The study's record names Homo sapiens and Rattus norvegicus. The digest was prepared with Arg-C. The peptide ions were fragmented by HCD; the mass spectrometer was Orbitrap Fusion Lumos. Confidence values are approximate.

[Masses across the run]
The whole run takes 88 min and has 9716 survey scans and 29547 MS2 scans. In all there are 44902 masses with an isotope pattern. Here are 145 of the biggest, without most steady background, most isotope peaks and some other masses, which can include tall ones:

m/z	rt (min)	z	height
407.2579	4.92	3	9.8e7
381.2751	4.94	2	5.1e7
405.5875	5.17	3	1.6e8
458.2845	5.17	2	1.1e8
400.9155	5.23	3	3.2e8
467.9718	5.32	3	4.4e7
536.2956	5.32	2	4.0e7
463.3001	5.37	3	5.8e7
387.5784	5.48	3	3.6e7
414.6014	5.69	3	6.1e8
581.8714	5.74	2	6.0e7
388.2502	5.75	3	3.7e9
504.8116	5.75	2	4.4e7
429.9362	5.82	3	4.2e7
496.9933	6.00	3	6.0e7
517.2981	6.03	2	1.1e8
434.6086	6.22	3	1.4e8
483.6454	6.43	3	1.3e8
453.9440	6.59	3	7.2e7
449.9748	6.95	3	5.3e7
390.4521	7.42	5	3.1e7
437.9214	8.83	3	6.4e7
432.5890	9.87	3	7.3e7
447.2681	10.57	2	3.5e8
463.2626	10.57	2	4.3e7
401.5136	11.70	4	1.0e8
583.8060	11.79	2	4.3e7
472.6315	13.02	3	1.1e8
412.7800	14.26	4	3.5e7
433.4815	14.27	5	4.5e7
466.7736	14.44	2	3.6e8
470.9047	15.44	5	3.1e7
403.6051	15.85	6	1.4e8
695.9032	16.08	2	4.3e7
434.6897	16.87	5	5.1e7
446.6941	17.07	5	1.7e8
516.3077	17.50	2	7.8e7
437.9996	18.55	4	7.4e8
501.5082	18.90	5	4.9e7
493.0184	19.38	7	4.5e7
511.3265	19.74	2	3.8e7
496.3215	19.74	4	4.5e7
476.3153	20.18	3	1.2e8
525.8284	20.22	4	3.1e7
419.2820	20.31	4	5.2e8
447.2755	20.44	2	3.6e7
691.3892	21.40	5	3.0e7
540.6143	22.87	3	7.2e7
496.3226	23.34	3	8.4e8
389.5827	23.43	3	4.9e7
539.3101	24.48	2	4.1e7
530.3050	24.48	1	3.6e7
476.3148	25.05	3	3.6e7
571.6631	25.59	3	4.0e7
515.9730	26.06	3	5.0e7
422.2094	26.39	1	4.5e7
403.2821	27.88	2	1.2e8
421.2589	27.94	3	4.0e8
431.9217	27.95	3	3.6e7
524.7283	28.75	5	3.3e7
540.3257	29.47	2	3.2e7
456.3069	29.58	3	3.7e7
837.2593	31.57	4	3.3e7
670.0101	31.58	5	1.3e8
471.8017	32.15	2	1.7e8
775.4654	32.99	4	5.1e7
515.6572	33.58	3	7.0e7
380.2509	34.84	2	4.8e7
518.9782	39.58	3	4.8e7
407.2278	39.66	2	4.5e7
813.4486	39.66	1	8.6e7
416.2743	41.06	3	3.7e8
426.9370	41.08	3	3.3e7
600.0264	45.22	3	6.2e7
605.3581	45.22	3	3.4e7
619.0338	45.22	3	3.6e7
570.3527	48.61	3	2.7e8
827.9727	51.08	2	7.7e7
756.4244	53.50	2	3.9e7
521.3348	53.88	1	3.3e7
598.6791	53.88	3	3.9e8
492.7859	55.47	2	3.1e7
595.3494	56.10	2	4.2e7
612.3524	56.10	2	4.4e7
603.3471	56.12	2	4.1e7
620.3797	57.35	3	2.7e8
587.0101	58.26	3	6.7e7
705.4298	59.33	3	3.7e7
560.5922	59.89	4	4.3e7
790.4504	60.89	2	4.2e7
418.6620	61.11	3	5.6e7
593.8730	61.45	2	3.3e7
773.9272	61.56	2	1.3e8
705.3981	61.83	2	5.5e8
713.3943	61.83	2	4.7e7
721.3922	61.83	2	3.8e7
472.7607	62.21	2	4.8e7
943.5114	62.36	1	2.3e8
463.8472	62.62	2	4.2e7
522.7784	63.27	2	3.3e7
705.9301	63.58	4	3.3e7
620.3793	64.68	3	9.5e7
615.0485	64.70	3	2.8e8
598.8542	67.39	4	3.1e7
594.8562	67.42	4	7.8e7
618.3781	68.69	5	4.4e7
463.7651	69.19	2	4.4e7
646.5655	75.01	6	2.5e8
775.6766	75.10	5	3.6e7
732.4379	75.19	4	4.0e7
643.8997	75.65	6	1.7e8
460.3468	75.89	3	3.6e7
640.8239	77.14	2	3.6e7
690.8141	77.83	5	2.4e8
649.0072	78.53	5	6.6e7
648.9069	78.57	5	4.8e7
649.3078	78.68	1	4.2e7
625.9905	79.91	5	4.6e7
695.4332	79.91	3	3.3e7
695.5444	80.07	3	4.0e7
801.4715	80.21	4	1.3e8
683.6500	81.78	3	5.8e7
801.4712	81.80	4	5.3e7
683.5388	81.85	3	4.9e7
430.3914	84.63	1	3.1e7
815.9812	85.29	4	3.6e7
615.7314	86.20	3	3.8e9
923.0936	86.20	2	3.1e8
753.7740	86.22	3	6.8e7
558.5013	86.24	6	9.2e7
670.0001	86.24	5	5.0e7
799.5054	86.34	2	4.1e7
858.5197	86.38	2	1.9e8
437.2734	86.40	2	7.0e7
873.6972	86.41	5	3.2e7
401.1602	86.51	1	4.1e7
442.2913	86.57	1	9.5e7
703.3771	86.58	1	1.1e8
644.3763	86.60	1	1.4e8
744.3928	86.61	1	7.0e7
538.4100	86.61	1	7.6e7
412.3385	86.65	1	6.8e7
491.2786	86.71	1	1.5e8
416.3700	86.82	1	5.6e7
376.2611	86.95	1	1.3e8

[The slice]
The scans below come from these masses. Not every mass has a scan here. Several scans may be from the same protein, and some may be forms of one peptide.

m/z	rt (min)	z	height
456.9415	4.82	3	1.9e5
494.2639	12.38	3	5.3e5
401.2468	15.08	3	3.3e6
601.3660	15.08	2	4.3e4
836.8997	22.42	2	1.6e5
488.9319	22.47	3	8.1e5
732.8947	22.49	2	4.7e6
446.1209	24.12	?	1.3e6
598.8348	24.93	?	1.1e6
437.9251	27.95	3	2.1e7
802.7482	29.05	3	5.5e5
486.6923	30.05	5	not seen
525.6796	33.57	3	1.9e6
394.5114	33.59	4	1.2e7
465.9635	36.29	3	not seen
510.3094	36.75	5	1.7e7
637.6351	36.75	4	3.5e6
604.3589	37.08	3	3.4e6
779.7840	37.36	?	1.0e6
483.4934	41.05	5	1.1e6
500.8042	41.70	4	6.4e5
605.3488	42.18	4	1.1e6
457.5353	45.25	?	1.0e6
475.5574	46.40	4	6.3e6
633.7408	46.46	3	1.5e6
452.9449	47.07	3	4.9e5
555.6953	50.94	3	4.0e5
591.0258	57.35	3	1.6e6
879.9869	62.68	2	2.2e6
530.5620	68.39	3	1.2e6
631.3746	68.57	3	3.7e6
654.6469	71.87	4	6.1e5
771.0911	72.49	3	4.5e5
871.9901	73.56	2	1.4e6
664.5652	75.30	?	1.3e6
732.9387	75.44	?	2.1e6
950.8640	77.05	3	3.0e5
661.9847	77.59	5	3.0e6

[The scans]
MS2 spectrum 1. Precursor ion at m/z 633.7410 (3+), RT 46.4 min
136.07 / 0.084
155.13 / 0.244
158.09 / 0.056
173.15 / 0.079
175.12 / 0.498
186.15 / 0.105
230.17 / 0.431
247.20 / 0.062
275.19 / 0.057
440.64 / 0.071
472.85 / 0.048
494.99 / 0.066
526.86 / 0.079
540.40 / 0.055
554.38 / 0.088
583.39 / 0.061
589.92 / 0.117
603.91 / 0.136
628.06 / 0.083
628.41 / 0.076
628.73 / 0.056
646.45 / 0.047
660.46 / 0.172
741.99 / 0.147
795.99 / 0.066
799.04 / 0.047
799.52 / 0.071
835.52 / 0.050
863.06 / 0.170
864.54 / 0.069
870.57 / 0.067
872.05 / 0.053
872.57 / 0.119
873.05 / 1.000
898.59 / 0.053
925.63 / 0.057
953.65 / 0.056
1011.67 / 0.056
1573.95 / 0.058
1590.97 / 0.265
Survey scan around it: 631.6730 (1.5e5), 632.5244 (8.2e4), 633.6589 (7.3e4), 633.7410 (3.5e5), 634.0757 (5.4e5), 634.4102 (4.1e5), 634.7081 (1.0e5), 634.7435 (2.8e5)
Shortlist:
1) (+229.16)-K(+229.16)K(+229.16)YVIYIER (high, 99%)
From: Ribosomal protein uL24-like (RPL26L1, Q9UNX3, Homo sapiens) (or a close relative)
Fragment annotation:
y1: 175.12
tag ion: 230.17
b5^2: 660.46
b8^2: 863.06
b6^2: 741.99
b4^2: 603.91
b3^2: 554.38
Imm-Y: 136.07
p-17^3: 628.06
y1-17: 158.09
b2^2: 472.85

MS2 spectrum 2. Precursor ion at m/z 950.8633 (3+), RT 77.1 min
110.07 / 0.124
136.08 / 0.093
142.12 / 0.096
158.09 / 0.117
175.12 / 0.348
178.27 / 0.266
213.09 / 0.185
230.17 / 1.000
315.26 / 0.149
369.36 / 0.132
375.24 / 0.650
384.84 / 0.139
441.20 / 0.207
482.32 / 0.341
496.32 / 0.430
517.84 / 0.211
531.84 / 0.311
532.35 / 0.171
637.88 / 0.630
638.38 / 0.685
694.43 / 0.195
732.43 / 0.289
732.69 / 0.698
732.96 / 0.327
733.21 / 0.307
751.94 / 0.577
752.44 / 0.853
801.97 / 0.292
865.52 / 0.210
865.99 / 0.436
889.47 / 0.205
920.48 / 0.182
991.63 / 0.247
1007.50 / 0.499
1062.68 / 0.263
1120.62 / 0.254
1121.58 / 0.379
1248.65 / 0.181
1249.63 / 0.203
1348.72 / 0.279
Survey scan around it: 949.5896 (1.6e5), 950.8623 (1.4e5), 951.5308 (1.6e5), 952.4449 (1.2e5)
Shortlist:
1) (+229.16)-LK(+229.16)YQAPDIDVQLSSELTDSLR isolated at M+1 (high, 98%)
From: Ribosome biogenesis protein NOP53 (NOP53, Q9NZM5, Homo sapiens)
Fragment annotation:
tag ion: 230.17
b9^2 isotope: 752.44
b7^2 isotope: 638.38
y3: 375.24
b7^2: 637.88
b9^2: 751.94
y9: 1007.50
b4^2: 496.32
y1: 175.12
b5^2: 531.84
b5: 1062.68
b4: 991.63
b11^2: 865.52
int PDID: 441.20
b8^2: 694.43
y8: 920.48
y11: 1248.65
a1: 315.26
y1-17: 158.09
Imm-Y: 136.08

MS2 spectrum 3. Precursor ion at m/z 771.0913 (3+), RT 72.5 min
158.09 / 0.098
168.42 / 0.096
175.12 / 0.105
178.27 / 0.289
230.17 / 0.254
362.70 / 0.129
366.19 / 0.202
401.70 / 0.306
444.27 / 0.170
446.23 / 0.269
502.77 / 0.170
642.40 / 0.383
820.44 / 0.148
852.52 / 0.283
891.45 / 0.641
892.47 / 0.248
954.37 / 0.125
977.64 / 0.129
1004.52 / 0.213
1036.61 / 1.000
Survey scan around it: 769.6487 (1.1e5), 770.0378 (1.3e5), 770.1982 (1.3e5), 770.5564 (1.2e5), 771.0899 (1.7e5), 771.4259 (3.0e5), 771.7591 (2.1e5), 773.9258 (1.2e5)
Shortlist:
1) (+229.16)-DVM(+15.99)ASAALAAEPSPLPGSLIR (fairly high, 90%)
From: 40S small subunit processome assembly factor 1 (FSAF1, Q8NDD1, Homo sapiens)
Fragment annotation:
y10: 1036.61
b7: 891.45
y6: 642.40
y8: 852.52
tag ion: 230.17
b8: 1004.52
b2: 444.27
y1: 175.12

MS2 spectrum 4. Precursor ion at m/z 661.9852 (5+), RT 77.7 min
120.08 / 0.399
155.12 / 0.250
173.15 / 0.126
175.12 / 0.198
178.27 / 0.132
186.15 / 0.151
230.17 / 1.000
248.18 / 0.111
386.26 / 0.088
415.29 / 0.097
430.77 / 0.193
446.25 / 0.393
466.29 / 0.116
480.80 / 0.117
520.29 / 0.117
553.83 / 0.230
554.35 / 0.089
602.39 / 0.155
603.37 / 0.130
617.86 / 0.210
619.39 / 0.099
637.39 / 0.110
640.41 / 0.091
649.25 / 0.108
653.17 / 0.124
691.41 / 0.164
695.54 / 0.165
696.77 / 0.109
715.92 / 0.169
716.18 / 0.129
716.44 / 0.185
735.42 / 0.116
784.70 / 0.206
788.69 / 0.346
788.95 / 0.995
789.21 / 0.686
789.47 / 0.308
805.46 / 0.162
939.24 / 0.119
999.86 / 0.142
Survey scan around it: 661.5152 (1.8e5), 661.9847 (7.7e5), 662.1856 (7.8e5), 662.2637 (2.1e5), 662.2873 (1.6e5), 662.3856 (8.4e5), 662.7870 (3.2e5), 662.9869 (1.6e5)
Shortlist:
1) [+229.1629]-TDGK[+229.1629]VFQFLNAK[+229.1629]CESAFLSK[+229.1629]R (fairly high, 90%)
From: Large ribosomal subunit protein eL24 (RPL24, P83731, Homo sapiens)
Fragment annotation:
tag ion: 230.17
Imm-F: 120.08
b2: 446.25
b6^2: 553.83
b7^2: 617.86
y1: 175.12
b4^2: 430.77
y10-17^2: 805.46
y3-17: 602.39

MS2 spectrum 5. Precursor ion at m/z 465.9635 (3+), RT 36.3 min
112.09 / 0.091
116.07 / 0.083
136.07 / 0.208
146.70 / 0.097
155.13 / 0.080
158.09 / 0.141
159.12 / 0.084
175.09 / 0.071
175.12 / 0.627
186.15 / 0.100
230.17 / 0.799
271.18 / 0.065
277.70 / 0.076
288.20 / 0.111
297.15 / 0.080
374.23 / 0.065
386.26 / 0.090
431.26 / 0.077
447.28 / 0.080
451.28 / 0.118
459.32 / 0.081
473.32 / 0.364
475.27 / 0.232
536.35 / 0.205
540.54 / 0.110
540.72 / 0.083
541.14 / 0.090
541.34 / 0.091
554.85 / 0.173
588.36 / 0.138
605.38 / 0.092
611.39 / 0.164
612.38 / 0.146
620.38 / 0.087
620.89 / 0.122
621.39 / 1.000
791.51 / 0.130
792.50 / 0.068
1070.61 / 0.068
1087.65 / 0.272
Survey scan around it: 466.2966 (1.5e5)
Shortlist:
1) (+229.16)-GSTIK(+229.16)YLR (high, 98%)
From: U6 snRNA-associated Sm-like protein LSm4 (LSM4, Q9Y4Z0, Homo sapiens)
Fragment annotation:
tag ion: 230.17
y1: 175.12
b5^2: 473.32
b3: 475.27
Imm-Y: 136.07
b6^2: 554.85
b7^2: 611.39
y1-17: 158.09
b4: 588.36
y4-17: 791.51
y2: 288.20
Imm-R-17: 112.09
a3: 447.28
y2-17: 271.18
b2: 374.23

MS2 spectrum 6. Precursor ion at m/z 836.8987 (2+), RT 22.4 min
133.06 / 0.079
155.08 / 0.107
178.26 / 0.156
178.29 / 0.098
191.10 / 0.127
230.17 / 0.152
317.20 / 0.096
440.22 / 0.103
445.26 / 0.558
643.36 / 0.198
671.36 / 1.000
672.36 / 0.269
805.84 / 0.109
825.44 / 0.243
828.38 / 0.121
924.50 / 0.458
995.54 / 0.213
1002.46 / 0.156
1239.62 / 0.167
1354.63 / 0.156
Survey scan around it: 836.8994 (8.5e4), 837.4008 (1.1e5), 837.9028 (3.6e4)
Shortlist:
1) (+229.16)-SQPEPGVADEDQTA (high, 99%)
From: Ribonuclease P protein subunit p25 (RPP25, Q9BUL9, Homo sapiens)
Fragment annotation:
b4: 671.36
b2: 445.26
b7: 924.50
b6: 825.44
b8: 995.54
a4: 643.36
b10: 1239.62
b11: 1354.63
tag ion: 230.17
y2: 191.10
p-17^2: 828.38
int PG: 155.08
int PGVAD: 440.22
b1: 317.20

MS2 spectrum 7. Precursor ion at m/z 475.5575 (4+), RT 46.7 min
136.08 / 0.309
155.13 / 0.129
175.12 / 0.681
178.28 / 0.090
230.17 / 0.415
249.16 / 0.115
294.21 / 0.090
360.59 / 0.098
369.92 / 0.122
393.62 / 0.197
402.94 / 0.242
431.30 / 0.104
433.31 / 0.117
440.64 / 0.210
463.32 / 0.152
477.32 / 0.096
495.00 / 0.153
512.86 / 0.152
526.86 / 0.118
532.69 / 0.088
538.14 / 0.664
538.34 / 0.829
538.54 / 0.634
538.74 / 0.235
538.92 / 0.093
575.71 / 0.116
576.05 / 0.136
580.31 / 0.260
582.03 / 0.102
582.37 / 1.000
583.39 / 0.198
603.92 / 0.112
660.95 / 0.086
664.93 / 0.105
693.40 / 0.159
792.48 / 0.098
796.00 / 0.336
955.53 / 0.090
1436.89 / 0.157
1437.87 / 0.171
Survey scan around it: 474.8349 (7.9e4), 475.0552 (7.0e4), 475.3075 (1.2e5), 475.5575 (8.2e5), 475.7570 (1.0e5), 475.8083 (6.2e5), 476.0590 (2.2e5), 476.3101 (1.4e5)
Shortlist:
1) (+229.16)-K(+229.16)K(+229.16)YVIYIER (high, 99%)
From: Ribosomal protein uL24-like (RPL26L1, Q9UNX3, Homo sapiens) (or a close relative)
Fragment annotation:
y1: 175.12
tag ion: 230.17
Imm-Y: 136.08
y4: 580.31
b4^3: 402.94
b5^3: 440.64
y5: 693.40
b6^3: 495.00
b3^3: 369.92
b8^3: 575.71
b4^2: 603.92
y6: 792.48
y7: 955.53
b1^2: 294.21
b7^3: 532.69

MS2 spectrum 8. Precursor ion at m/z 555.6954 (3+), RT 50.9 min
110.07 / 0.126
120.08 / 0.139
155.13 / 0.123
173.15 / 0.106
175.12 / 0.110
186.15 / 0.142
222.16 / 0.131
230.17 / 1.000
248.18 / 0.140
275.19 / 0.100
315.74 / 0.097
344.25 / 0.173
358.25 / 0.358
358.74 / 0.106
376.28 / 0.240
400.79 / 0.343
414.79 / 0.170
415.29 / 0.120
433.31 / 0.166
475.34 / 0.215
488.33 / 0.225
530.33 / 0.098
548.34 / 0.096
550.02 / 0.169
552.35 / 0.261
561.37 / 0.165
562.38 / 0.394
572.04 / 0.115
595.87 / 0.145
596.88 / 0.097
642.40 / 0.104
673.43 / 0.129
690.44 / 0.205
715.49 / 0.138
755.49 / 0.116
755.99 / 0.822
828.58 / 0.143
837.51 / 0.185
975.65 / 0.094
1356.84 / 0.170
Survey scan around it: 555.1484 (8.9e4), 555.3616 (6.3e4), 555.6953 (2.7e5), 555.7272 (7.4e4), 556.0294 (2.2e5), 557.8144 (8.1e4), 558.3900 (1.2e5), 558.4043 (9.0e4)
Shortlist:
1) (+229.16)-K(+229.16)AGIFQSVK(+229.16) (high, 99%)
From: Cytochrome c oxidase subunit 6C (COX6C, P09669, Homo sapiens)
Fragment annotation:
tag ion: 230.17
y3: 562.38
b3^2: 358.25
b6^2: 552.35
y1: 376.28
b5^2: 488.33
y2: 475.34
y4: 690.44
y5: 837.51
b4^2: 414.79
p-17^3: 550.02
b7^2: 595.87
b4: 828.58
Imm-F: 120.08
b3: 715.49
b5: 975.65

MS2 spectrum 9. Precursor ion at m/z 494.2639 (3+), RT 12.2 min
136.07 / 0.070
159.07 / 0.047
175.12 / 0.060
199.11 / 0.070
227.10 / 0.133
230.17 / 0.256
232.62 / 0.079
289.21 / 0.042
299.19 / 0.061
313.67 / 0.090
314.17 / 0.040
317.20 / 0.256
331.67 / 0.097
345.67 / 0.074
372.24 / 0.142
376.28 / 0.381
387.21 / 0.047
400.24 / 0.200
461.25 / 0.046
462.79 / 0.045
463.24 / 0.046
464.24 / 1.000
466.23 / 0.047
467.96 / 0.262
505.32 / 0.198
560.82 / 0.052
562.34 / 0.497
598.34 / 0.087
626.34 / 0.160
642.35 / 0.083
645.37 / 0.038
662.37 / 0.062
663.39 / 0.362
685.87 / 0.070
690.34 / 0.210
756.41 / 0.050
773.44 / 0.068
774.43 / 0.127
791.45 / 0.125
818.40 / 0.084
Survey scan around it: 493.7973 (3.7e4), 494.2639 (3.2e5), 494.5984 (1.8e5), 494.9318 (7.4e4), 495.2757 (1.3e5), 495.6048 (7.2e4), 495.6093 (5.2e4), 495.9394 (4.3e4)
Shortlist:
1) (+229.16)-SM(+15.99)PEQTGEK(+229.16) (high, 99%)
From: Large ribosomal subunit protein eL30 (RPL30, P62888, Homo sapiens)
Fragment annotation:
b2: 464.24
y3: 562.34
y1: 376.28
y4: 663.39
tag ion: 230.17
b1: 317.20
b4: 690.34
b2-64: 400.24
y2: 505.32
int PE: 227.10
y5-17: 774.43
y5: 791.45
int PE-28: 199.11
y5-18: 773.44
int TG: 159.07
a1: 289.21

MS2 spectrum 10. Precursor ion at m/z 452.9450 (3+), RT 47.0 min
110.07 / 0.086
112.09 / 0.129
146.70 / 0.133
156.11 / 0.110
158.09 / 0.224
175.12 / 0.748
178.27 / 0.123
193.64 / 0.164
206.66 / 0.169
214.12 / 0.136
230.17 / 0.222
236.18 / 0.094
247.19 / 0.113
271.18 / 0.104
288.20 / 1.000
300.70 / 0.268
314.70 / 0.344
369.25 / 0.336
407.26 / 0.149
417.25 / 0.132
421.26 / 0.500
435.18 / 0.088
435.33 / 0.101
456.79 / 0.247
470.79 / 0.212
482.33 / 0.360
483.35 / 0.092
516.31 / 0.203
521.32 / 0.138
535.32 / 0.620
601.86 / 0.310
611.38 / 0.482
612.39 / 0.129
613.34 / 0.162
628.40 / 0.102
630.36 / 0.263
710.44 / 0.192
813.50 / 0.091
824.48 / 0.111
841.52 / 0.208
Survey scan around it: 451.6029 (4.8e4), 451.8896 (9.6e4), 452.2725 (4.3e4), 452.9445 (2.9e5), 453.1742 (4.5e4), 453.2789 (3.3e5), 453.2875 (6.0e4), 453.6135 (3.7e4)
Shortlist:
1) (+229.16)-RIEVNVELR (high, 99%)
From: Importin subunit alpha-1 (KPNA2, P52292, Homo sapiens)
Fragment annotation:
y2: 288.20
y1: 175.12
b7^2: 535.32
b5^2: 421.26
b3-17: 611.38
b2-17: 482.33
b3^2: 314.70
y5: 630.36
y1-17: 158.09
tag ion: 230.17
b6^2: 470.79
b5: 841.52
y4: 516.31
b4-17: 710.44
b1^2: 193.64
y5-17: 613.34
int VN: 214.12
Imm-R-17: 112.09
b5-17: 824.48
y2-17: 271.18
b3: 628.40

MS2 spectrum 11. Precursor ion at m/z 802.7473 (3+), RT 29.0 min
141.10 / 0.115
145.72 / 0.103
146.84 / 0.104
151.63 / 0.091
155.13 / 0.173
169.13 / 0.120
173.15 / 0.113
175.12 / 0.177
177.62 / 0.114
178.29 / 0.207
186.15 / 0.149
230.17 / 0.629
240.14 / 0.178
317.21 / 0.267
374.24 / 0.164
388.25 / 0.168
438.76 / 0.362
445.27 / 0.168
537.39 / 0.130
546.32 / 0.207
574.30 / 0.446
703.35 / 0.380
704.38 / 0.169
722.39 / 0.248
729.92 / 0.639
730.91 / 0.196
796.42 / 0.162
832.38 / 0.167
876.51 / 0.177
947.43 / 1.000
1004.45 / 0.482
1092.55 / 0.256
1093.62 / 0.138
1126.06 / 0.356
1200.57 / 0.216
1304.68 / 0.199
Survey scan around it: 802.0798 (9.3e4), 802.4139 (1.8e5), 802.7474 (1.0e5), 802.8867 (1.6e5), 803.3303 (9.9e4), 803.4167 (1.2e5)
Shortlist:
1) (+229.16)-SAGEEEDGPVLTDEQK(+229.16)SR isolated at M+1 (high, 99%)
From: ADP-ribosylation factor-like protein 6-interacting protein 4 (ARL6IP4, Q66PJ3, Homo sapiens)
Fragment annotation:
b7: 947.43
y11^2: 729.92
b8: 1004.45
b4: 574.30
b5: 703.35
y5^2: 438.76
b1: 317.21
b10: 1200.57
y1: 175.12
y5: 876.51
b2: 388.25
b3: 445.27
y4^2: 374.24
p-18^3: 796.42

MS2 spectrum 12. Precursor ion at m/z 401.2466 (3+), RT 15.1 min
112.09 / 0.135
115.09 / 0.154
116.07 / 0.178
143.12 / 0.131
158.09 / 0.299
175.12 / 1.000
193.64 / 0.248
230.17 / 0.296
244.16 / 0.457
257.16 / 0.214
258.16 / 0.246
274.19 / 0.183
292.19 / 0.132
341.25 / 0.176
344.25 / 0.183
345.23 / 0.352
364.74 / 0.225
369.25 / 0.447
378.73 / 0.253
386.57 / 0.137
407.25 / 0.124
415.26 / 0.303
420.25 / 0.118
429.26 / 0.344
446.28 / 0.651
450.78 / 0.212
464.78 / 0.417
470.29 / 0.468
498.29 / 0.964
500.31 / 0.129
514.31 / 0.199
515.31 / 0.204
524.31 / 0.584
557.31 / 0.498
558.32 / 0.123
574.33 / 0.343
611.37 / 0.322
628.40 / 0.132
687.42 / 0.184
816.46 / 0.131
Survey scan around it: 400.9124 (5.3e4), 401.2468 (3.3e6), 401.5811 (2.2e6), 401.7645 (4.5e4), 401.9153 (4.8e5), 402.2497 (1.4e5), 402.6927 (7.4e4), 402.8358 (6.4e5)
Shortlist:
1) (+229.16)-RELQALSR (high, 99%)
From: RCG23685 (rCG_23685, A6KJP1, Rattus norvegicus)
Fragment annotation:
y1: 175.12
b2-17: 498.29
y4: 446.28
y5-17: 557.31
y5: 574.33
b3-17: 611.37
y1-17: 158.09
tag ion: 230.17
b4^2: 378.73
b1^2: 193.64
b2^2: 258.16
b7^2: 514.31
y6: 687.42
Imm-R-17: 112.09
b3: 628.40
y7: 816.46

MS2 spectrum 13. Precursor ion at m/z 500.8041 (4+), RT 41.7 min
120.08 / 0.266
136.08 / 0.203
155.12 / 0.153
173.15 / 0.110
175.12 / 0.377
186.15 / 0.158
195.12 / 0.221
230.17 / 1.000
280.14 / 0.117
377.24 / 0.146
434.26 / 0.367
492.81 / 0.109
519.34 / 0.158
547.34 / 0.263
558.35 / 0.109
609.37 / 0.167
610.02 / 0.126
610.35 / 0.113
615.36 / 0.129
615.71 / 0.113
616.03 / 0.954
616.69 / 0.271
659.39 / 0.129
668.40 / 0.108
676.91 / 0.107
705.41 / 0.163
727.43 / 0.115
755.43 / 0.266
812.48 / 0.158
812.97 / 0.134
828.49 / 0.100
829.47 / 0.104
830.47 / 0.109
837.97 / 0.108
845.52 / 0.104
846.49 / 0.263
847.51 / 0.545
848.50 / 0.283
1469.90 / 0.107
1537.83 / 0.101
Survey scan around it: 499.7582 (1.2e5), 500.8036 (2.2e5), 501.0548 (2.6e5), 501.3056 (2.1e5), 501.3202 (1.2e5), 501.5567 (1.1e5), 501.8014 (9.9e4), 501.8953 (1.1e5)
Shortlist:
1) (+229.16)-FGITGYGK(+229.16)GK(+229.16)ER (high, 99%)
From: 40S small subunit processome assembly factor 1 (FSAF1, Q8NDD1, Homo sapiens)
Fragment annotation:
tag ion: 230.17
y1: 175.12
b2: 434.26
Imm-F: 120.08
b3: 547.34
Imm-Y: 136.08
b11^3: 609.37
b5: 705.41
a3: 519.34
y11^2: 812.48
b1: 377.24
y9^2: 727.43
y6-17^2: 558.35
y8-17^2: 668.40
y8^2: 676.91

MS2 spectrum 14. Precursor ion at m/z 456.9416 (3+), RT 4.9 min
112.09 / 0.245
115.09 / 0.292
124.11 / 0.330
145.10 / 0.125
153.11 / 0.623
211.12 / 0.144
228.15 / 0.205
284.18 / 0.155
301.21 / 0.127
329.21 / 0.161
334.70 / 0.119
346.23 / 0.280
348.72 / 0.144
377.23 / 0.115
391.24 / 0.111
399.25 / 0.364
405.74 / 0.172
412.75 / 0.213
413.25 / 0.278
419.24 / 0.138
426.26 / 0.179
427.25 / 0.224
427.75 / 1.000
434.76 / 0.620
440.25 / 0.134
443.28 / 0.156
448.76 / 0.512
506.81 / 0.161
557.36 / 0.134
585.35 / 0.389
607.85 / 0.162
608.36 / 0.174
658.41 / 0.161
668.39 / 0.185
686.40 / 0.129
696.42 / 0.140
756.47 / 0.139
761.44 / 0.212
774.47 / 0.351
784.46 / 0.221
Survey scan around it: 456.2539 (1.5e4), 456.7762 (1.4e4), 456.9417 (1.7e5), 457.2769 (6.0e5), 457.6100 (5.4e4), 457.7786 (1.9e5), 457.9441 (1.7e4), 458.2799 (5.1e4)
Shortlist: unassigned

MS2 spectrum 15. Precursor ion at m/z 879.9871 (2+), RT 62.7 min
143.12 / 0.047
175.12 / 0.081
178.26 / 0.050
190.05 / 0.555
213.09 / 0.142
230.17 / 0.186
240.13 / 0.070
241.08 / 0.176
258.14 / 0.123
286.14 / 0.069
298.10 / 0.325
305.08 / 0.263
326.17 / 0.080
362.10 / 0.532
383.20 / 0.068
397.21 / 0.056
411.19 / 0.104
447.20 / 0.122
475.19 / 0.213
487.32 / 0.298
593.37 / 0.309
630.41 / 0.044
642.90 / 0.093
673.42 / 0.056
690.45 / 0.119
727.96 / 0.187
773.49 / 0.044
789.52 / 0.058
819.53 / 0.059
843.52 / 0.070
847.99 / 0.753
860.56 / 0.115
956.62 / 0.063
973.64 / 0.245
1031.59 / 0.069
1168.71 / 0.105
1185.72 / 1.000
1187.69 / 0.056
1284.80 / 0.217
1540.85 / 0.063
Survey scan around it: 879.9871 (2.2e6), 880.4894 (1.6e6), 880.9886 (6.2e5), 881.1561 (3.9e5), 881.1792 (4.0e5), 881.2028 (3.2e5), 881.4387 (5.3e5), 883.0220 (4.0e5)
Shortlist:
1) (+42.01)-M(+15.99)DGIVPDIAVGTK(+229.16)R (high, 99%)
From: Polypyrimidine tract-binding protein 1 (PTBP1, P26599, Homo sapiens)
Fragment annotation:
y9: 1185.72
p-64^2: 847.99
b1: 190.05
b3: 362.10
b3-64: 298.10
y9^2: 593.37
y7^2: 487.32
b2: 305.08
y7: 973.64
y10: 1284.80
b4: 475.19
y12^2: 727.96
tag ion: 230.17
b2-64: 241.08
int PD: 213.09
a4: 447.20
y4: 690.45
y6: 860.56
y9-17: 1168.71
y10^2: 642.90
y1: 175.12
int PDI: 326.17
y6-17: 843.52
y7-17: 956.62
y5: 789.52
y4-17: 673.42
int PDIA: 397.21

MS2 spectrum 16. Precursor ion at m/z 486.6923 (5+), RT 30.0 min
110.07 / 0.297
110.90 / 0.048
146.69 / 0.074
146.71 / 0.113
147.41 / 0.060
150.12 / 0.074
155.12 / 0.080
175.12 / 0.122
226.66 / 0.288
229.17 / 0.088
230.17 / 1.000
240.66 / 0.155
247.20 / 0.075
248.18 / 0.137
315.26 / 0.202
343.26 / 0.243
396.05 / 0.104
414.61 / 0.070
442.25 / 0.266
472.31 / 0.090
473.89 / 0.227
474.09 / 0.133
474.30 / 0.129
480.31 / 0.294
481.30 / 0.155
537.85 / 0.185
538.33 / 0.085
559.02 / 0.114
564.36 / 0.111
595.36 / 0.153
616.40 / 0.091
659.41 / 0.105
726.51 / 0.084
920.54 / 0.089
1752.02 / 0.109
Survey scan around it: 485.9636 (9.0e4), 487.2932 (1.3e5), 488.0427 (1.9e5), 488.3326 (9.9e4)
Shortlist:
1) (+229.16)-IHM(+15.99)QK(+229.16)QDLSK(+229.16)LQTR (high, 99%)
From: Ribosome production factor 2 homolog (RPF2, Q9H7B2, Homo sapiens)
Fragment annotation:
tag ion: 230.17
Imm-H: 110.07
b2: 480.31
b1: 343.26
p-64^5: 473.89
a1: 315.26
y7^2: 537.85
b2^2: 240.66
y6^2: 481.30
y8^2: 595.36
p-64^5 isotope: 474.09
p-64^5 2nd isotope: 474.30
y1: 175.12
y10^3: 559.02

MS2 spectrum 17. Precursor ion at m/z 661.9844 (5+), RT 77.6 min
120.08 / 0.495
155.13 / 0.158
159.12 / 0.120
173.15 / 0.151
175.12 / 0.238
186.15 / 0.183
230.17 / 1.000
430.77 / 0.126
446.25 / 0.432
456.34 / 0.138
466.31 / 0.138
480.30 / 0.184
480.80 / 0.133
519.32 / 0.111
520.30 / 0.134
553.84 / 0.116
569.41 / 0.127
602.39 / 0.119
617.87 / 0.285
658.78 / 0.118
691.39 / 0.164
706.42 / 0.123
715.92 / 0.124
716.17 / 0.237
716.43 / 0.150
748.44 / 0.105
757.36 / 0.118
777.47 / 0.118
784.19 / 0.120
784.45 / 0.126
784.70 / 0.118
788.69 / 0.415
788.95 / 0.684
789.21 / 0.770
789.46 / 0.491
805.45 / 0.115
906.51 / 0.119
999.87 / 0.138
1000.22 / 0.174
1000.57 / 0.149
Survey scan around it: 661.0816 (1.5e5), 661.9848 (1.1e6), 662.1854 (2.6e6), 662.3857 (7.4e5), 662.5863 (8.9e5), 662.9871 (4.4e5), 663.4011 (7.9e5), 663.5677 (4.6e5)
The same precursor as scan 4 and at about the same time. The peaks in common include scan 4's b2, b4^2, b6^2, b7^2 and y1.
Shortlist:
1) [+229.1629]-TDGK[+229.1629]VFQFLNAK[+229.1629]CESAFLSK[+229.1629]R (fairly high, 90%)
From: Large ribosomal subunit protein eL24 (RPL24, P83731, Homo sapiens)
Fragment annotation:
tag ion: 230.17
Imm-F: 120.08
b2: 446.25
b7^2: 617.87
y1: 175.12
b5^2: 480.30
b8^2: 691.39
b4^2: 430.77
y3-17: 602.39
y12^2: 906.51
b6^2: 553.84
y10-17^2: 805.45
y7^2: 519.32

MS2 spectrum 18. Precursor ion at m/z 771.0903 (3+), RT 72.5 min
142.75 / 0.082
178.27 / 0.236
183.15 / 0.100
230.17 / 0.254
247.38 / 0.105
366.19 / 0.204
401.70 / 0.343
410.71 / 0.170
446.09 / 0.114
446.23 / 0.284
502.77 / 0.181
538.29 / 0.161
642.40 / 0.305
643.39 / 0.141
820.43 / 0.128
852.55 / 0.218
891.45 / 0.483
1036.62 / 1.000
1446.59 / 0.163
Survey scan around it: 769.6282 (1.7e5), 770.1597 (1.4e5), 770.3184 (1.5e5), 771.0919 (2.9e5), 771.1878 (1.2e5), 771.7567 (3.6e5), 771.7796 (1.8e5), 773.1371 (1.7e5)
The same precursor as scan 3 and at about the same time. Shared peaks include scan 3's b7, y6 and y10.
Shortlist:
1) (+229.16)-DVM(+15.99)ASAALAAEPSPLPGSLIR (low, 60%)
2) anything else (low, 40%)
From: 40S small subunit processome assembly factor 1 (FSAF1, Q8NDD1, Homo sapiens), if the peptide is right
Fragment annotation:
y10: 1036.62
b7: 891.45
y6: 642.40
tag ion: 230.17
y8: 852.55

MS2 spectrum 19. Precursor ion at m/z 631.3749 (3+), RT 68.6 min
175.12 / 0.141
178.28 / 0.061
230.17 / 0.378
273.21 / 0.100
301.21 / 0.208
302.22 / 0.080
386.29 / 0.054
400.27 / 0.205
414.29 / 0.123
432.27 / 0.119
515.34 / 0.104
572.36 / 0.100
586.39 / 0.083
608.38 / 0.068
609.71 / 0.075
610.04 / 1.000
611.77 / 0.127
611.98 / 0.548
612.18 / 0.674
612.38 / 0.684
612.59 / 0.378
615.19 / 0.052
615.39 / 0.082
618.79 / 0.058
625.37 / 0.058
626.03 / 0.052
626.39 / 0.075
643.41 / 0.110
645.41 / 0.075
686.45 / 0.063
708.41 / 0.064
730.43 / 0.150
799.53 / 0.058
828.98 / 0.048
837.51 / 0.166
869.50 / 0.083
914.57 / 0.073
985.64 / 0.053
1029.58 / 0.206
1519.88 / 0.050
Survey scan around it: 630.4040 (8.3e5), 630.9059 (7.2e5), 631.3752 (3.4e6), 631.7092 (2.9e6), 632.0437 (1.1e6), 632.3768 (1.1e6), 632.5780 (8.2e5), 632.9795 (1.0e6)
Shortlist:
1) (+229.16)-AITGASLADIM(+15.99)AK(+229.16)R (high, 99%)
From: Large ribosomal subunit protein eL24 (RPL24, P83731, Homo sapiens)
Fragment annotation:
p-64^3: 610.04
tag ion: 230.17
b1: 301.21
b9: 1029.58
y5-64^2: 400.27
b6: 730.43
y1: 175.12
b2: 414.29
y5^2: 432.27
b5: 643.41
b3: 515.34
a1: 273.21
b4: 572.36
y3-17: 586.39
y3^2: 302.22
y6-64: 914.57
y4-64: 686.45
y9^2: 625.37
a2: 386.29

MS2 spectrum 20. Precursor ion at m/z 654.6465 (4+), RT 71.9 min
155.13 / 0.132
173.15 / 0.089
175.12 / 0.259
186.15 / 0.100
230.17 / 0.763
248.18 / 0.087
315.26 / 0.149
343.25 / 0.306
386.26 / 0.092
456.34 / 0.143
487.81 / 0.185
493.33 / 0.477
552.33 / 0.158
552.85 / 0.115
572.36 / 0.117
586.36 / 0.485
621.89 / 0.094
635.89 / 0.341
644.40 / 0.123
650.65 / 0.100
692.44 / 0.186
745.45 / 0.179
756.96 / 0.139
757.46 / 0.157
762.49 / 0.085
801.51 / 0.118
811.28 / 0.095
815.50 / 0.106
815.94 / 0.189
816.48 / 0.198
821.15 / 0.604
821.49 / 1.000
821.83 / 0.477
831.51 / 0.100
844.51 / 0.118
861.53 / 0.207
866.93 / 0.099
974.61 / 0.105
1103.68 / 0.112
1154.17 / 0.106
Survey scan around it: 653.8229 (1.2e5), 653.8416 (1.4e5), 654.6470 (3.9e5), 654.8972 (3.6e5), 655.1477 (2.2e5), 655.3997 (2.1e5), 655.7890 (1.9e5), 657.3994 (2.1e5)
Shortlist:
1) (+229.16)-LIK(+229.16)GDGEVLEEIVTK(+229.16)ER (high, 99%)
From: ADP-ribosylation factor-like protein 6-interacting protein 4 (ARL6IP4, Q66PJ3, Homo sapiens)
Fragment annotation:
b11^2: 821.49
tag ion: 230.17
b7^2: 586.36
b5^2: 493.33
b8^2: 635.89
b1: 343.25
y1: 175.12
y5: 861.53
b9^2: 692.44
y6^2: 487.81
y4-17: 745.45
y7^2: 552.33
b10^2 isotope: 757.46
a1: 315.26
b2: 456.34
b10^2: 756.96
y3-17: 644.40
y5-17: 844.51
y7: 1103.68
y6: 974.61

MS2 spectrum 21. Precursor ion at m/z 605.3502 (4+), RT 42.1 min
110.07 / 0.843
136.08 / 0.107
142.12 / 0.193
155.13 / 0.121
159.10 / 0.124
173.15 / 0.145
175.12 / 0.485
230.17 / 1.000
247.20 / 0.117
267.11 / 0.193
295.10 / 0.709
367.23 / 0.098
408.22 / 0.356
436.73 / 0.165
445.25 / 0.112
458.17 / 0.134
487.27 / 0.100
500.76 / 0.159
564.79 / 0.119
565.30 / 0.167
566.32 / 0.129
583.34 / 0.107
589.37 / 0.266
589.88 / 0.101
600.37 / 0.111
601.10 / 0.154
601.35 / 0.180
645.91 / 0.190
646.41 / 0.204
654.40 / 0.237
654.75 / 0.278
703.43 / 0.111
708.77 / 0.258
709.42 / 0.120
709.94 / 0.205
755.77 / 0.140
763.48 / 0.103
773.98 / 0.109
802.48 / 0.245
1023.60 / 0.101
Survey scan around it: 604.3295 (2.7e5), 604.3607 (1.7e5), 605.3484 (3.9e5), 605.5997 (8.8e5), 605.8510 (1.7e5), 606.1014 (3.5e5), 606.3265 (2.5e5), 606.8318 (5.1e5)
Shortlist:
1) (+229.16)-GHYK(+100.02)GQQIGK(+229.16)VVQVYR (very low, 35%)
2) anything else (medium, 65%)
From: Ribosomal protein uL24-like (RPL26L1, Q9UNX3, Homo sapiens) (or a close relative), if the peptide is right
Fragment annotation:
tag ion: 230.17
Imm-H: 110.07
y1: 175.12
b4^2: 408.22
y8^2: 589.37
y12^2: 802.48
y10^2: 709.94
y9^2: 645.91
p-17^4 isotope: 601.35
b7^2 isotope: 565.30
b5^2: 436.73
b6^2: 500.76
p-17^4: 601.10
b7^2: 564.79
Imm-Y: 136.08

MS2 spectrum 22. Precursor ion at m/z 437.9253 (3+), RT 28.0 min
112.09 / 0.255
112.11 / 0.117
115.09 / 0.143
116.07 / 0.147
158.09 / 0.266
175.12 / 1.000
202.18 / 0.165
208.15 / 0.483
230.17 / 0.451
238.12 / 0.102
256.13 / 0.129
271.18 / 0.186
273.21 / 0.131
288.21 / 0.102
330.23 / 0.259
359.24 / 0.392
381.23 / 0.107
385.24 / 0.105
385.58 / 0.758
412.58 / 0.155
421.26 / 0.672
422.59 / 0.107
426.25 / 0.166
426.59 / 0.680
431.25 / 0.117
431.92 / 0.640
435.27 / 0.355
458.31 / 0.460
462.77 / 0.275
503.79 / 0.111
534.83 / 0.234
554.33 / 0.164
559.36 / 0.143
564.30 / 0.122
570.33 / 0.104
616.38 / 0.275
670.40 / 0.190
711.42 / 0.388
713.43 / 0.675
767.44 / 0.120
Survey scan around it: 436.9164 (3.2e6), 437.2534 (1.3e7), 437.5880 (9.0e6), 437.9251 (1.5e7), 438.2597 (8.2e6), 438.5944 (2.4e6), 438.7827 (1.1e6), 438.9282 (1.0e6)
Shortlist:
1) (+229.16)-DLSPRPELR (low, 50%)
2) (+229.16)-GLASSPPGGALR (very low, 5%)
3) anything else (low, 45%)
The evidence is split between these peptides.
From: 3',5'-cyclic-AMP phosphodiesterase 4C (PDE4C, Q08493, Homo sapiens), if the peptide is right
Fragment annotation, assuming the first:
y1: 175.12
p-18^3: 431.92
tag ion: 230.17
y1-17: 158.09
Imm-R-17: 112.09
y5: 670.40
y2-17: 271.18
y6: 767.44
b7-18^2: 503.79
y2: 288.21

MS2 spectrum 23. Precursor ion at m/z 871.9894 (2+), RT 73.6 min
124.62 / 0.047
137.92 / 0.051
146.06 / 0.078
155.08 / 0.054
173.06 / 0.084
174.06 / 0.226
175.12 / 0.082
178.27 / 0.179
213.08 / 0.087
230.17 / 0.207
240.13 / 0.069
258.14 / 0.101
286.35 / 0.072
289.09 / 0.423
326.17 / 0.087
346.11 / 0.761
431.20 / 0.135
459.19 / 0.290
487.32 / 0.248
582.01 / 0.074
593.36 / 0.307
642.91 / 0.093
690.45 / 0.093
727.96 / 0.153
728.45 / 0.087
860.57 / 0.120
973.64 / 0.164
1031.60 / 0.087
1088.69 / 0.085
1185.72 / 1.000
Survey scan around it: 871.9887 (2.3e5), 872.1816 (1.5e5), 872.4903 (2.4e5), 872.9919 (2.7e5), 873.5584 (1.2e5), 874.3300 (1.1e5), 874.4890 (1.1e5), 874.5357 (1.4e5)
Relative to scan 15, the neutral mass is about 16.00 Da lighter. The peaks in common include scan 15's y4, y6, y7, y7^2, y9, y9^2, y10^2 and y12^2. Shifted by that mass: scan 15's b1 to 174.06, b2 to 289.09, b3 to 346.11, b4 to 459.19.
Shortlist:
1) (+42.01)-MDGIVPDIAVGTK(+229.16)R (high, 99%)
From: Polypyrimidine tract-binding protein 1 (PTBP1, P26599, Homo sapiens)
Fragment annotation:
y9: 1185.72
b3: 346.11
b2: 289.09
y9^2: 593.36
b4: 459.19
y7^2: 487.32
b1: 174.06
tag ion: 230.17
y7: 973.64
y12^2: 727.96
a4: 431.20
y6: 860.57
y10^2: 642.91
y4: 690.45
int DG: 173.06
y1: 175.12
a1: 146.06

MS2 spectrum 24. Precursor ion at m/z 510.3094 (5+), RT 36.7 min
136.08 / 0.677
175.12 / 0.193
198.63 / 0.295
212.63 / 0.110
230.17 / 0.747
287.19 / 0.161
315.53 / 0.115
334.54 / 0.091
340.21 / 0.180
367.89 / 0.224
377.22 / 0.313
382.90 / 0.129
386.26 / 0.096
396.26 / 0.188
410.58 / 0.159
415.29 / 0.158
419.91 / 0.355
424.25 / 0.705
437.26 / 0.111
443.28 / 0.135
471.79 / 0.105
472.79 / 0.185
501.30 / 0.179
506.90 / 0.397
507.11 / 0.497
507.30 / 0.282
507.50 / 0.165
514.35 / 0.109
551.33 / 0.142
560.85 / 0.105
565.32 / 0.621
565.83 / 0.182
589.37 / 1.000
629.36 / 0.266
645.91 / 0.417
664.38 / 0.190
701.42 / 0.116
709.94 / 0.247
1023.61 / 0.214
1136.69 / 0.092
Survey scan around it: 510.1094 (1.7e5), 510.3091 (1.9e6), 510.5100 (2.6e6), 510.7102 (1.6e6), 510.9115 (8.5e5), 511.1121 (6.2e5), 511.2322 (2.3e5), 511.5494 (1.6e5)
Shortlist:
1) (+229.16)-GHYK(+229.16)GQQIGK(+229.16)VVQVYR (high, 99%)
From: Ribosomal protein uL24-like (RPL26L1, Q9UNX3, Homo sapiens) (or a close relative)
Fragment annotation:
y8^2: 589.37
tag ion: 230.17
b2: 424.25
Imm-Y: 136.08
p-17^5 isotope: 507.11
y9^2: 645.91
p-17^5: 506.90
b7^3: 419.91
b6^3: 377.22
p-17^5 2nd isotope: 507.30
b7^2: 629.36
y10^2: 709.94
y1: 175.12
y5: 664.38
a2: 396.26
b4^2: 472.79
b5^2: 501.30
p-17^5 3rd isotope: 507.50
b1: 287.19
int K(+229.16)G: 415.29
y10-17^2: 701.42
b4^3: 315.53
y3: 437.26
b2^2: 212.63
int GK(+229.16)V: 514.35
y7^2: 560.85
b5^3: 334.54

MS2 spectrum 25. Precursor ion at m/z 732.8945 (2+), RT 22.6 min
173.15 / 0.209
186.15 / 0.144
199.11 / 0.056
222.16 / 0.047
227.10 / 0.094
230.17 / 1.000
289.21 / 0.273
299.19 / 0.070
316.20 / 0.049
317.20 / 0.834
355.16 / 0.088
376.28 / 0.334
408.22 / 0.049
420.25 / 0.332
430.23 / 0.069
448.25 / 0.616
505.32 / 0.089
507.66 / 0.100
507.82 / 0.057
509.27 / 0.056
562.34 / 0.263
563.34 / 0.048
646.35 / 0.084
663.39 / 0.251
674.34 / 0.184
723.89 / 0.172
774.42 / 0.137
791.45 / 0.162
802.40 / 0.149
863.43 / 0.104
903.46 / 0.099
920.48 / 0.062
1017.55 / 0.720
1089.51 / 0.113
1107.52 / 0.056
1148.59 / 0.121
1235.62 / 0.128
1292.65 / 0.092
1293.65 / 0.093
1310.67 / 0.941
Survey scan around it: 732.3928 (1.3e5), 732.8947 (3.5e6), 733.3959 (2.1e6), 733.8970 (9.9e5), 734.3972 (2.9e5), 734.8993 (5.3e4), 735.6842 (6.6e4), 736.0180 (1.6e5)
Against scan 9, the neutral mass is about 16.00 Da lighter. The peaks in common include scan 9's b1, y1, y2, y3, y4 and y5. Shifted by that mass: that scan's b2 to 448.25, b4 to 674.34.
Shortlist:
1) (+229.16)-SMPEQTGEK(+229.16) (high, 99%)
From: Large ribosomal subunit protein eL30 (RPL30, P62888, Homo sapiens)
Fragment annotation:
tag ion: 230.17
b1: 317.20
y7: 1017.55
b2: 448.25
y1: 376.28
a2: 420.25
a1: 289.21
y3: 562.34
y4: 663.39
b4: 674.34
p-18^2: 723.89
y5: 791.45
b5: 802.40
y5-17: 774.42
y8: 1148.59
b8: 1089.51
b6: 903.46
int PE: 227.10
y2: 505.32
int PEQ: 355.16
a4: 646.35
b2-18: 430.23
y6: 920.48
int PE-28: 199.11
y7^2: 509.27

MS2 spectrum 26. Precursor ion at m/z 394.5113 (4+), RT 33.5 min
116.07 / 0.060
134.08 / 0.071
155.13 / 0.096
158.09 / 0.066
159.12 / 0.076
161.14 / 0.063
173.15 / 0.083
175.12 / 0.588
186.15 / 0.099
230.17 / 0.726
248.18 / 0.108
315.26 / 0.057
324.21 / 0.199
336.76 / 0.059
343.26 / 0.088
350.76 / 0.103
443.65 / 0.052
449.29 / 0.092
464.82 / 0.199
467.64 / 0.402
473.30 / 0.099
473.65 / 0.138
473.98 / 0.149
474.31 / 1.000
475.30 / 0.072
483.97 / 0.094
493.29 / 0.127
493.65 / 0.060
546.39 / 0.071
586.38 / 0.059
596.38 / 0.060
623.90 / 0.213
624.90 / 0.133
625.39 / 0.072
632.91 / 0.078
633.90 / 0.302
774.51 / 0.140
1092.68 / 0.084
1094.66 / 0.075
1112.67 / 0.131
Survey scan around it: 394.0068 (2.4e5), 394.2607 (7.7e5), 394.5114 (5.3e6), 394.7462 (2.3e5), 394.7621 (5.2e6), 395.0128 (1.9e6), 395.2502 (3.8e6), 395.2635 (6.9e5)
Shortlist:
1) (+229.16)-LK(+229.16)LDK(+229.16)DR (fairly high, 95%)
From: Ribosomal protein uL24-like (RPL26L1, Q9UNX3, Homo sapiens) (or a close relative)
Fragment annotation:
tag ion: 230.17
y1: 175.12
b6^3: 467.64
y3^2: 324.21
b4^2: 464.82
b2^2: 350.76
b1: 343.26
y1-17: 158.09
int K(+229.16)LD: 586.38
a1: 315.26

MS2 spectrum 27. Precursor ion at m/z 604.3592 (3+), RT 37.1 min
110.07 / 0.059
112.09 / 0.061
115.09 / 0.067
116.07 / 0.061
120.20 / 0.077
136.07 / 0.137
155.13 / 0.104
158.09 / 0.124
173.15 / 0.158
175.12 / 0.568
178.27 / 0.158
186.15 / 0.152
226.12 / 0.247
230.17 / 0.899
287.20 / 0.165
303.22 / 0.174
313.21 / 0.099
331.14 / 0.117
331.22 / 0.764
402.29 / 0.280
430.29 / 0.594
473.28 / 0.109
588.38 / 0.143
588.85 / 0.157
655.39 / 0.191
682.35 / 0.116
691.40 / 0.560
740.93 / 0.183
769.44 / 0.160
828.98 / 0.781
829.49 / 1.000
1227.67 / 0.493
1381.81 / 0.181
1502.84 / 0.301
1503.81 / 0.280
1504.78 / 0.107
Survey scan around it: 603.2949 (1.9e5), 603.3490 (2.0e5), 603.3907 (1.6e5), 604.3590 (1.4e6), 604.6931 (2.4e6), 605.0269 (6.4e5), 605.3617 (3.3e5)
Shortlist:
1) (+229.16)-TVPQYK(+229.16)YAAGVR (high, 99%)
From: Polyadenylate-binding protein 1 (PABPC1, P11940, Homo sapiens)
Fragment annotation:
tag ion: 230.17
b1: 331.22
b2: 430.29
y1: 175.12
y10^2: 691.40
a2: 402.29
b4: 655.39
b9^2: 740.93
a1: 303.22
b10^2: 769.44
Imm-Y: 136.07
y1-17: 158.09
y5: 473.28
Imm-R-17: 112.09

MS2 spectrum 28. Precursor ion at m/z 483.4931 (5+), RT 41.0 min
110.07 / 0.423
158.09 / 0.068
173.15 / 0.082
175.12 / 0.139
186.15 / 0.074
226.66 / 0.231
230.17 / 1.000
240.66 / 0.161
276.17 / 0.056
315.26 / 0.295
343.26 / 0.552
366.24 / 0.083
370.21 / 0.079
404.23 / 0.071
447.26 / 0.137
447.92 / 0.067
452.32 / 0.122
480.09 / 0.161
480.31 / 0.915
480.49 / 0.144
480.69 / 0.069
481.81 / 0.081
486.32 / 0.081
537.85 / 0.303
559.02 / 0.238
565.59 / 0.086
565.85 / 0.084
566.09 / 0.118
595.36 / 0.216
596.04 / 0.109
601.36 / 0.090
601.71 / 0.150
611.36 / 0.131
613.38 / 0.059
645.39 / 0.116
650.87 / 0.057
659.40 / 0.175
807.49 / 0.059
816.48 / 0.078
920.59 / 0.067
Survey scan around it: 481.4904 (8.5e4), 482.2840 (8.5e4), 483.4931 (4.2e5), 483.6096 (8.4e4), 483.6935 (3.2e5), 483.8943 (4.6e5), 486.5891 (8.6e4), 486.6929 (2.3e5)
Against scan 16, the neutral mass is about 16.00 Da lighter. The peaks in common include scan 16's b1, b2, b2^2, y1, y7^2, y8^2 and y10^3.
Shortlist:
1) (+229.16)-IHMQK(+229.16)QDLSK(+229.16)LQTR (high, 99%)
From: Ribosome production factor 2 homolog (RPF2, Q9H7B2, Homo sapiens)
Fragment annotation:
tag ion: 230.17
b2: 480.31
b1: 343.26
Imm-H: 110.07
y7^2: 537.85
a1: 315.26
y10^3: 559.02
y8^2: 595.36
y9^2: 659.40
p-17^5: 480.09
b2^2: 240.66
y11^3: 601.71
y1: 175.12
b7^3: 447.26
b3: 611.36
a2: 452.32
y12^3: 645.39
int K(+229.16)QD: 601.36
b5^3: 366.24
b4^2: 370.21
y3: 404.23
y1-17: 158.09
y9-17^2: 650.87
y2: 276.17

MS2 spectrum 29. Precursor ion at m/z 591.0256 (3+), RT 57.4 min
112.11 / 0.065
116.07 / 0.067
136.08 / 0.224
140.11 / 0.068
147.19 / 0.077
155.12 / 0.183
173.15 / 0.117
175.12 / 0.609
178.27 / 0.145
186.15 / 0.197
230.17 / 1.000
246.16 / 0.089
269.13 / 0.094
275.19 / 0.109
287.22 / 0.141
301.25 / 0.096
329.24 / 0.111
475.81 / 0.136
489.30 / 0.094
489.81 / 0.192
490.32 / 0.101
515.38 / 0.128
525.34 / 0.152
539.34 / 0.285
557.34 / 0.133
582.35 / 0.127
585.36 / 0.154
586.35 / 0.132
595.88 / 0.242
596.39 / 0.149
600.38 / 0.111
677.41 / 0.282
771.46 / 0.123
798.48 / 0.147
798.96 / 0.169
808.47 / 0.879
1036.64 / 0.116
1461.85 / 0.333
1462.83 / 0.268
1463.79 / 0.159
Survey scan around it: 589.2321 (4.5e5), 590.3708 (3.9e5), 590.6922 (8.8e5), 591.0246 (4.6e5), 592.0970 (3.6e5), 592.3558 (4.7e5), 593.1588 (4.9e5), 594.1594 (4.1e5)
Shortlist:
1) (+229.16)-K(+100.02)K(+229.16)YVIYIER isolated at M+1 (fairly high, 90%)
From: Ribosomal protein uL24-like (RPL26L1, Q9UNX3, Homo sapiens) (or a close relative)
Fragment annotation:
tag ion: 230.17
y1: 175.12
b4^2: 539.34
b6^2: 677.41
b5^2: 595.88
Imm-Y: 136.08
b3^2: 489.81
b8^2: 798.48

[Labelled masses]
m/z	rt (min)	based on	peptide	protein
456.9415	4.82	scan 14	unknown	-
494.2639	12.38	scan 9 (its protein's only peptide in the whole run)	(+229.16)-SM(+15.99)PEQTGEK(+229.16)	RPL30 (rests on one peptide)
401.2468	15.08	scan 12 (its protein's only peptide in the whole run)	(+229.16)-RELQALSR	RCG23685 (A6KJP1) (rests on one peptide)
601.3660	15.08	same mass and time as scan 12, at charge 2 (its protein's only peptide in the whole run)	(+229.16)-RELQALSR	RCG23685 (A6KJP1) (rests on one peptide)
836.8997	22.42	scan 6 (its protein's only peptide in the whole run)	(+229.16)-SQPEPGVADEDQTA	RPP25 (rests on one peptide)
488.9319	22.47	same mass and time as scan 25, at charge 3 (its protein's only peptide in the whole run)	(+229.16)-SMPEQTGEK(+229.16)	RPL30 (rests on one peptide)
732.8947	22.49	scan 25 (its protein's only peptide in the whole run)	(+229.16)-SMPEQTGEK(+229.16)	RPL30 (rests on one peptide)
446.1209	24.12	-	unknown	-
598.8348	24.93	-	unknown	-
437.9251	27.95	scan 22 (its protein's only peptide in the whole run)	(+229.16)-DLSPRPELR (only a guess)	PDE4C, if the peptide is right (rests on one peptide)
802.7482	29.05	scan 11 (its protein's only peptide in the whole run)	(+229.16)-SAGEEEDGPVLTDEQK(+229.16)SR isolated at M+1	ARL6IP4 (rests on one peptide)
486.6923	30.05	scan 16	(+229.16)-IHM(+15.99)QK(+229.16)QDLSK(+229.16)LQTR	RPF2
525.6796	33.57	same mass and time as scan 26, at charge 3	(+229.16)-LK(+229.16)LDK(+229.16)DR	RPL26L1 (or a close relative)
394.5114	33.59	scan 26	(+229.16)-LK(+229.16)LDK(+229.16)DR	RPL26L1 (or a close relative)
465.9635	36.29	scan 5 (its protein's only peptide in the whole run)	(+229.16)-GSTIK(+229.16)YLR	LSM4 (rests on one peptide)
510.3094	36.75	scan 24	(+229.16)-GHYK(+229.16)GQQIGK(+229.16)VVQVYR	RPL26L1 (or a close relative)
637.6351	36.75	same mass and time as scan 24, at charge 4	(+229.16)-GHYK(+229.16)GQQIGK(+229.16)VVQVYR	RPL26L1 (or a close relative)
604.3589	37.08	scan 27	(+229.16)-TVPQYK(+229.16)YAAGVR	PABPC1
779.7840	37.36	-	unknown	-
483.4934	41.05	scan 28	(+229.16)-IHMQK(+229.16)QDLSK(+229.16)LQTR	RPF2
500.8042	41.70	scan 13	(+229.16)-FGITGYGK(+229.16)GK(+229.16)ER	FSAF1
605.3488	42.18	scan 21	(+229.16)-GHYK(+100.02)GQQIGK(+229.16)VVQVYR (only a guess)	RPL26L1 (or a close relative), if the peptide is right
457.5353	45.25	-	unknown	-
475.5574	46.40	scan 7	(+229.16)-K(+229.16)K(+229.16)YVIYIER	RPL26L1 (or a close relative)
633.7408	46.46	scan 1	(+229.16)-K(+229.16)K(+229.16)YVIYIER	RPL26L1 (or a close relative)
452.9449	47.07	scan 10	(+229.16)-RIEVNVELR	KPNA2
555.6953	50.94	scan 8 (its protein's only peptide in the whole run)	(+229.16)-K(+229.16)AGIFQSVK(+229.16)	COX6C (rests on one peptide)
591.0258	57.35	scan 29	(+229.16)-K(+100.02)K(+229.16)YVIYIER isolated at M+1	RPL26L1 (or a close relative)
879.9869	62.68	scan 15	(+42.01)-M(+15.99)DGIVPDIAVGTK(+229.16)R	PTBP1
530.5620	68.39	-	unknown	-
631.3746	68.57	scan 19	(+229.16)-AITGASLADIM(+15.99)AK(+229.16)R	RPL24
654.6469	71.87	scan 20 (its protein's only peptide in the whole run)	(+229.16)-LIK(+229.16)GDGEVLEEIVTK(+229.16)ER	ARL6IP4 (rests on one peptide)
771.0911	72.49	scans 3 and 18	(+229.16)-DVM(+15.99)ASAALAAEPSPLPGSLIR	FSAF1
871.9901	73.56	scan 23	(+42.01)-MDGIVPDIAVGTK(+229.16)R	PTBP1
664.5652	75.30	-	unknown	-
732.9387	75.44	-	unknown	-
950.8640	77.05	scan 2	(+229.16)-LK(+229.16)YQAPDIDVQLSSELTDSLR isolated at M+1	NOP53
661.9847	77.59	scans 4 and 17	[+229.1629]-TDGK[+229.1629]VFQFLNAK[+229.1629]CESAFLSK[+229.1629]R	RPL24

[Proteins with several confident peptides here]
- Scans 1, 7, 24, 26 and 29: 3 peptides of Ribosomal protein uL24-like (RPL26L1, Q9UNX3, Homo sapiens). These scans cover residues 60-84 and 109-115 of its 145 residues. Each could also come from a close relative. Scan 21 may belong here too.
- Scans 3 and 13: 2 peptides of 40S small subunit processome assembly factor 1 (FSAF1, Q8NDD1, Homo sapiens). These scans cover residues 61-81 and 178-189 of its 293 residues. Scan 18 may belong here too.
- Scans 4, 17 and 19: 2 peptides of Large ribosomal subunit protein eL24 (RPL24, P83731, Homo sapiens). These scans cover residues 24-44 and 81-94 of its 157 residues.
- Scans 11 and 20: 2 peptides of ADP-ribosylation factor-like protein 6-interacting protein 4 (ARL6IP4, Q66PJ3, Homo sapiens). These scans cover residues 148-165 and 197-213 of its 237 residues.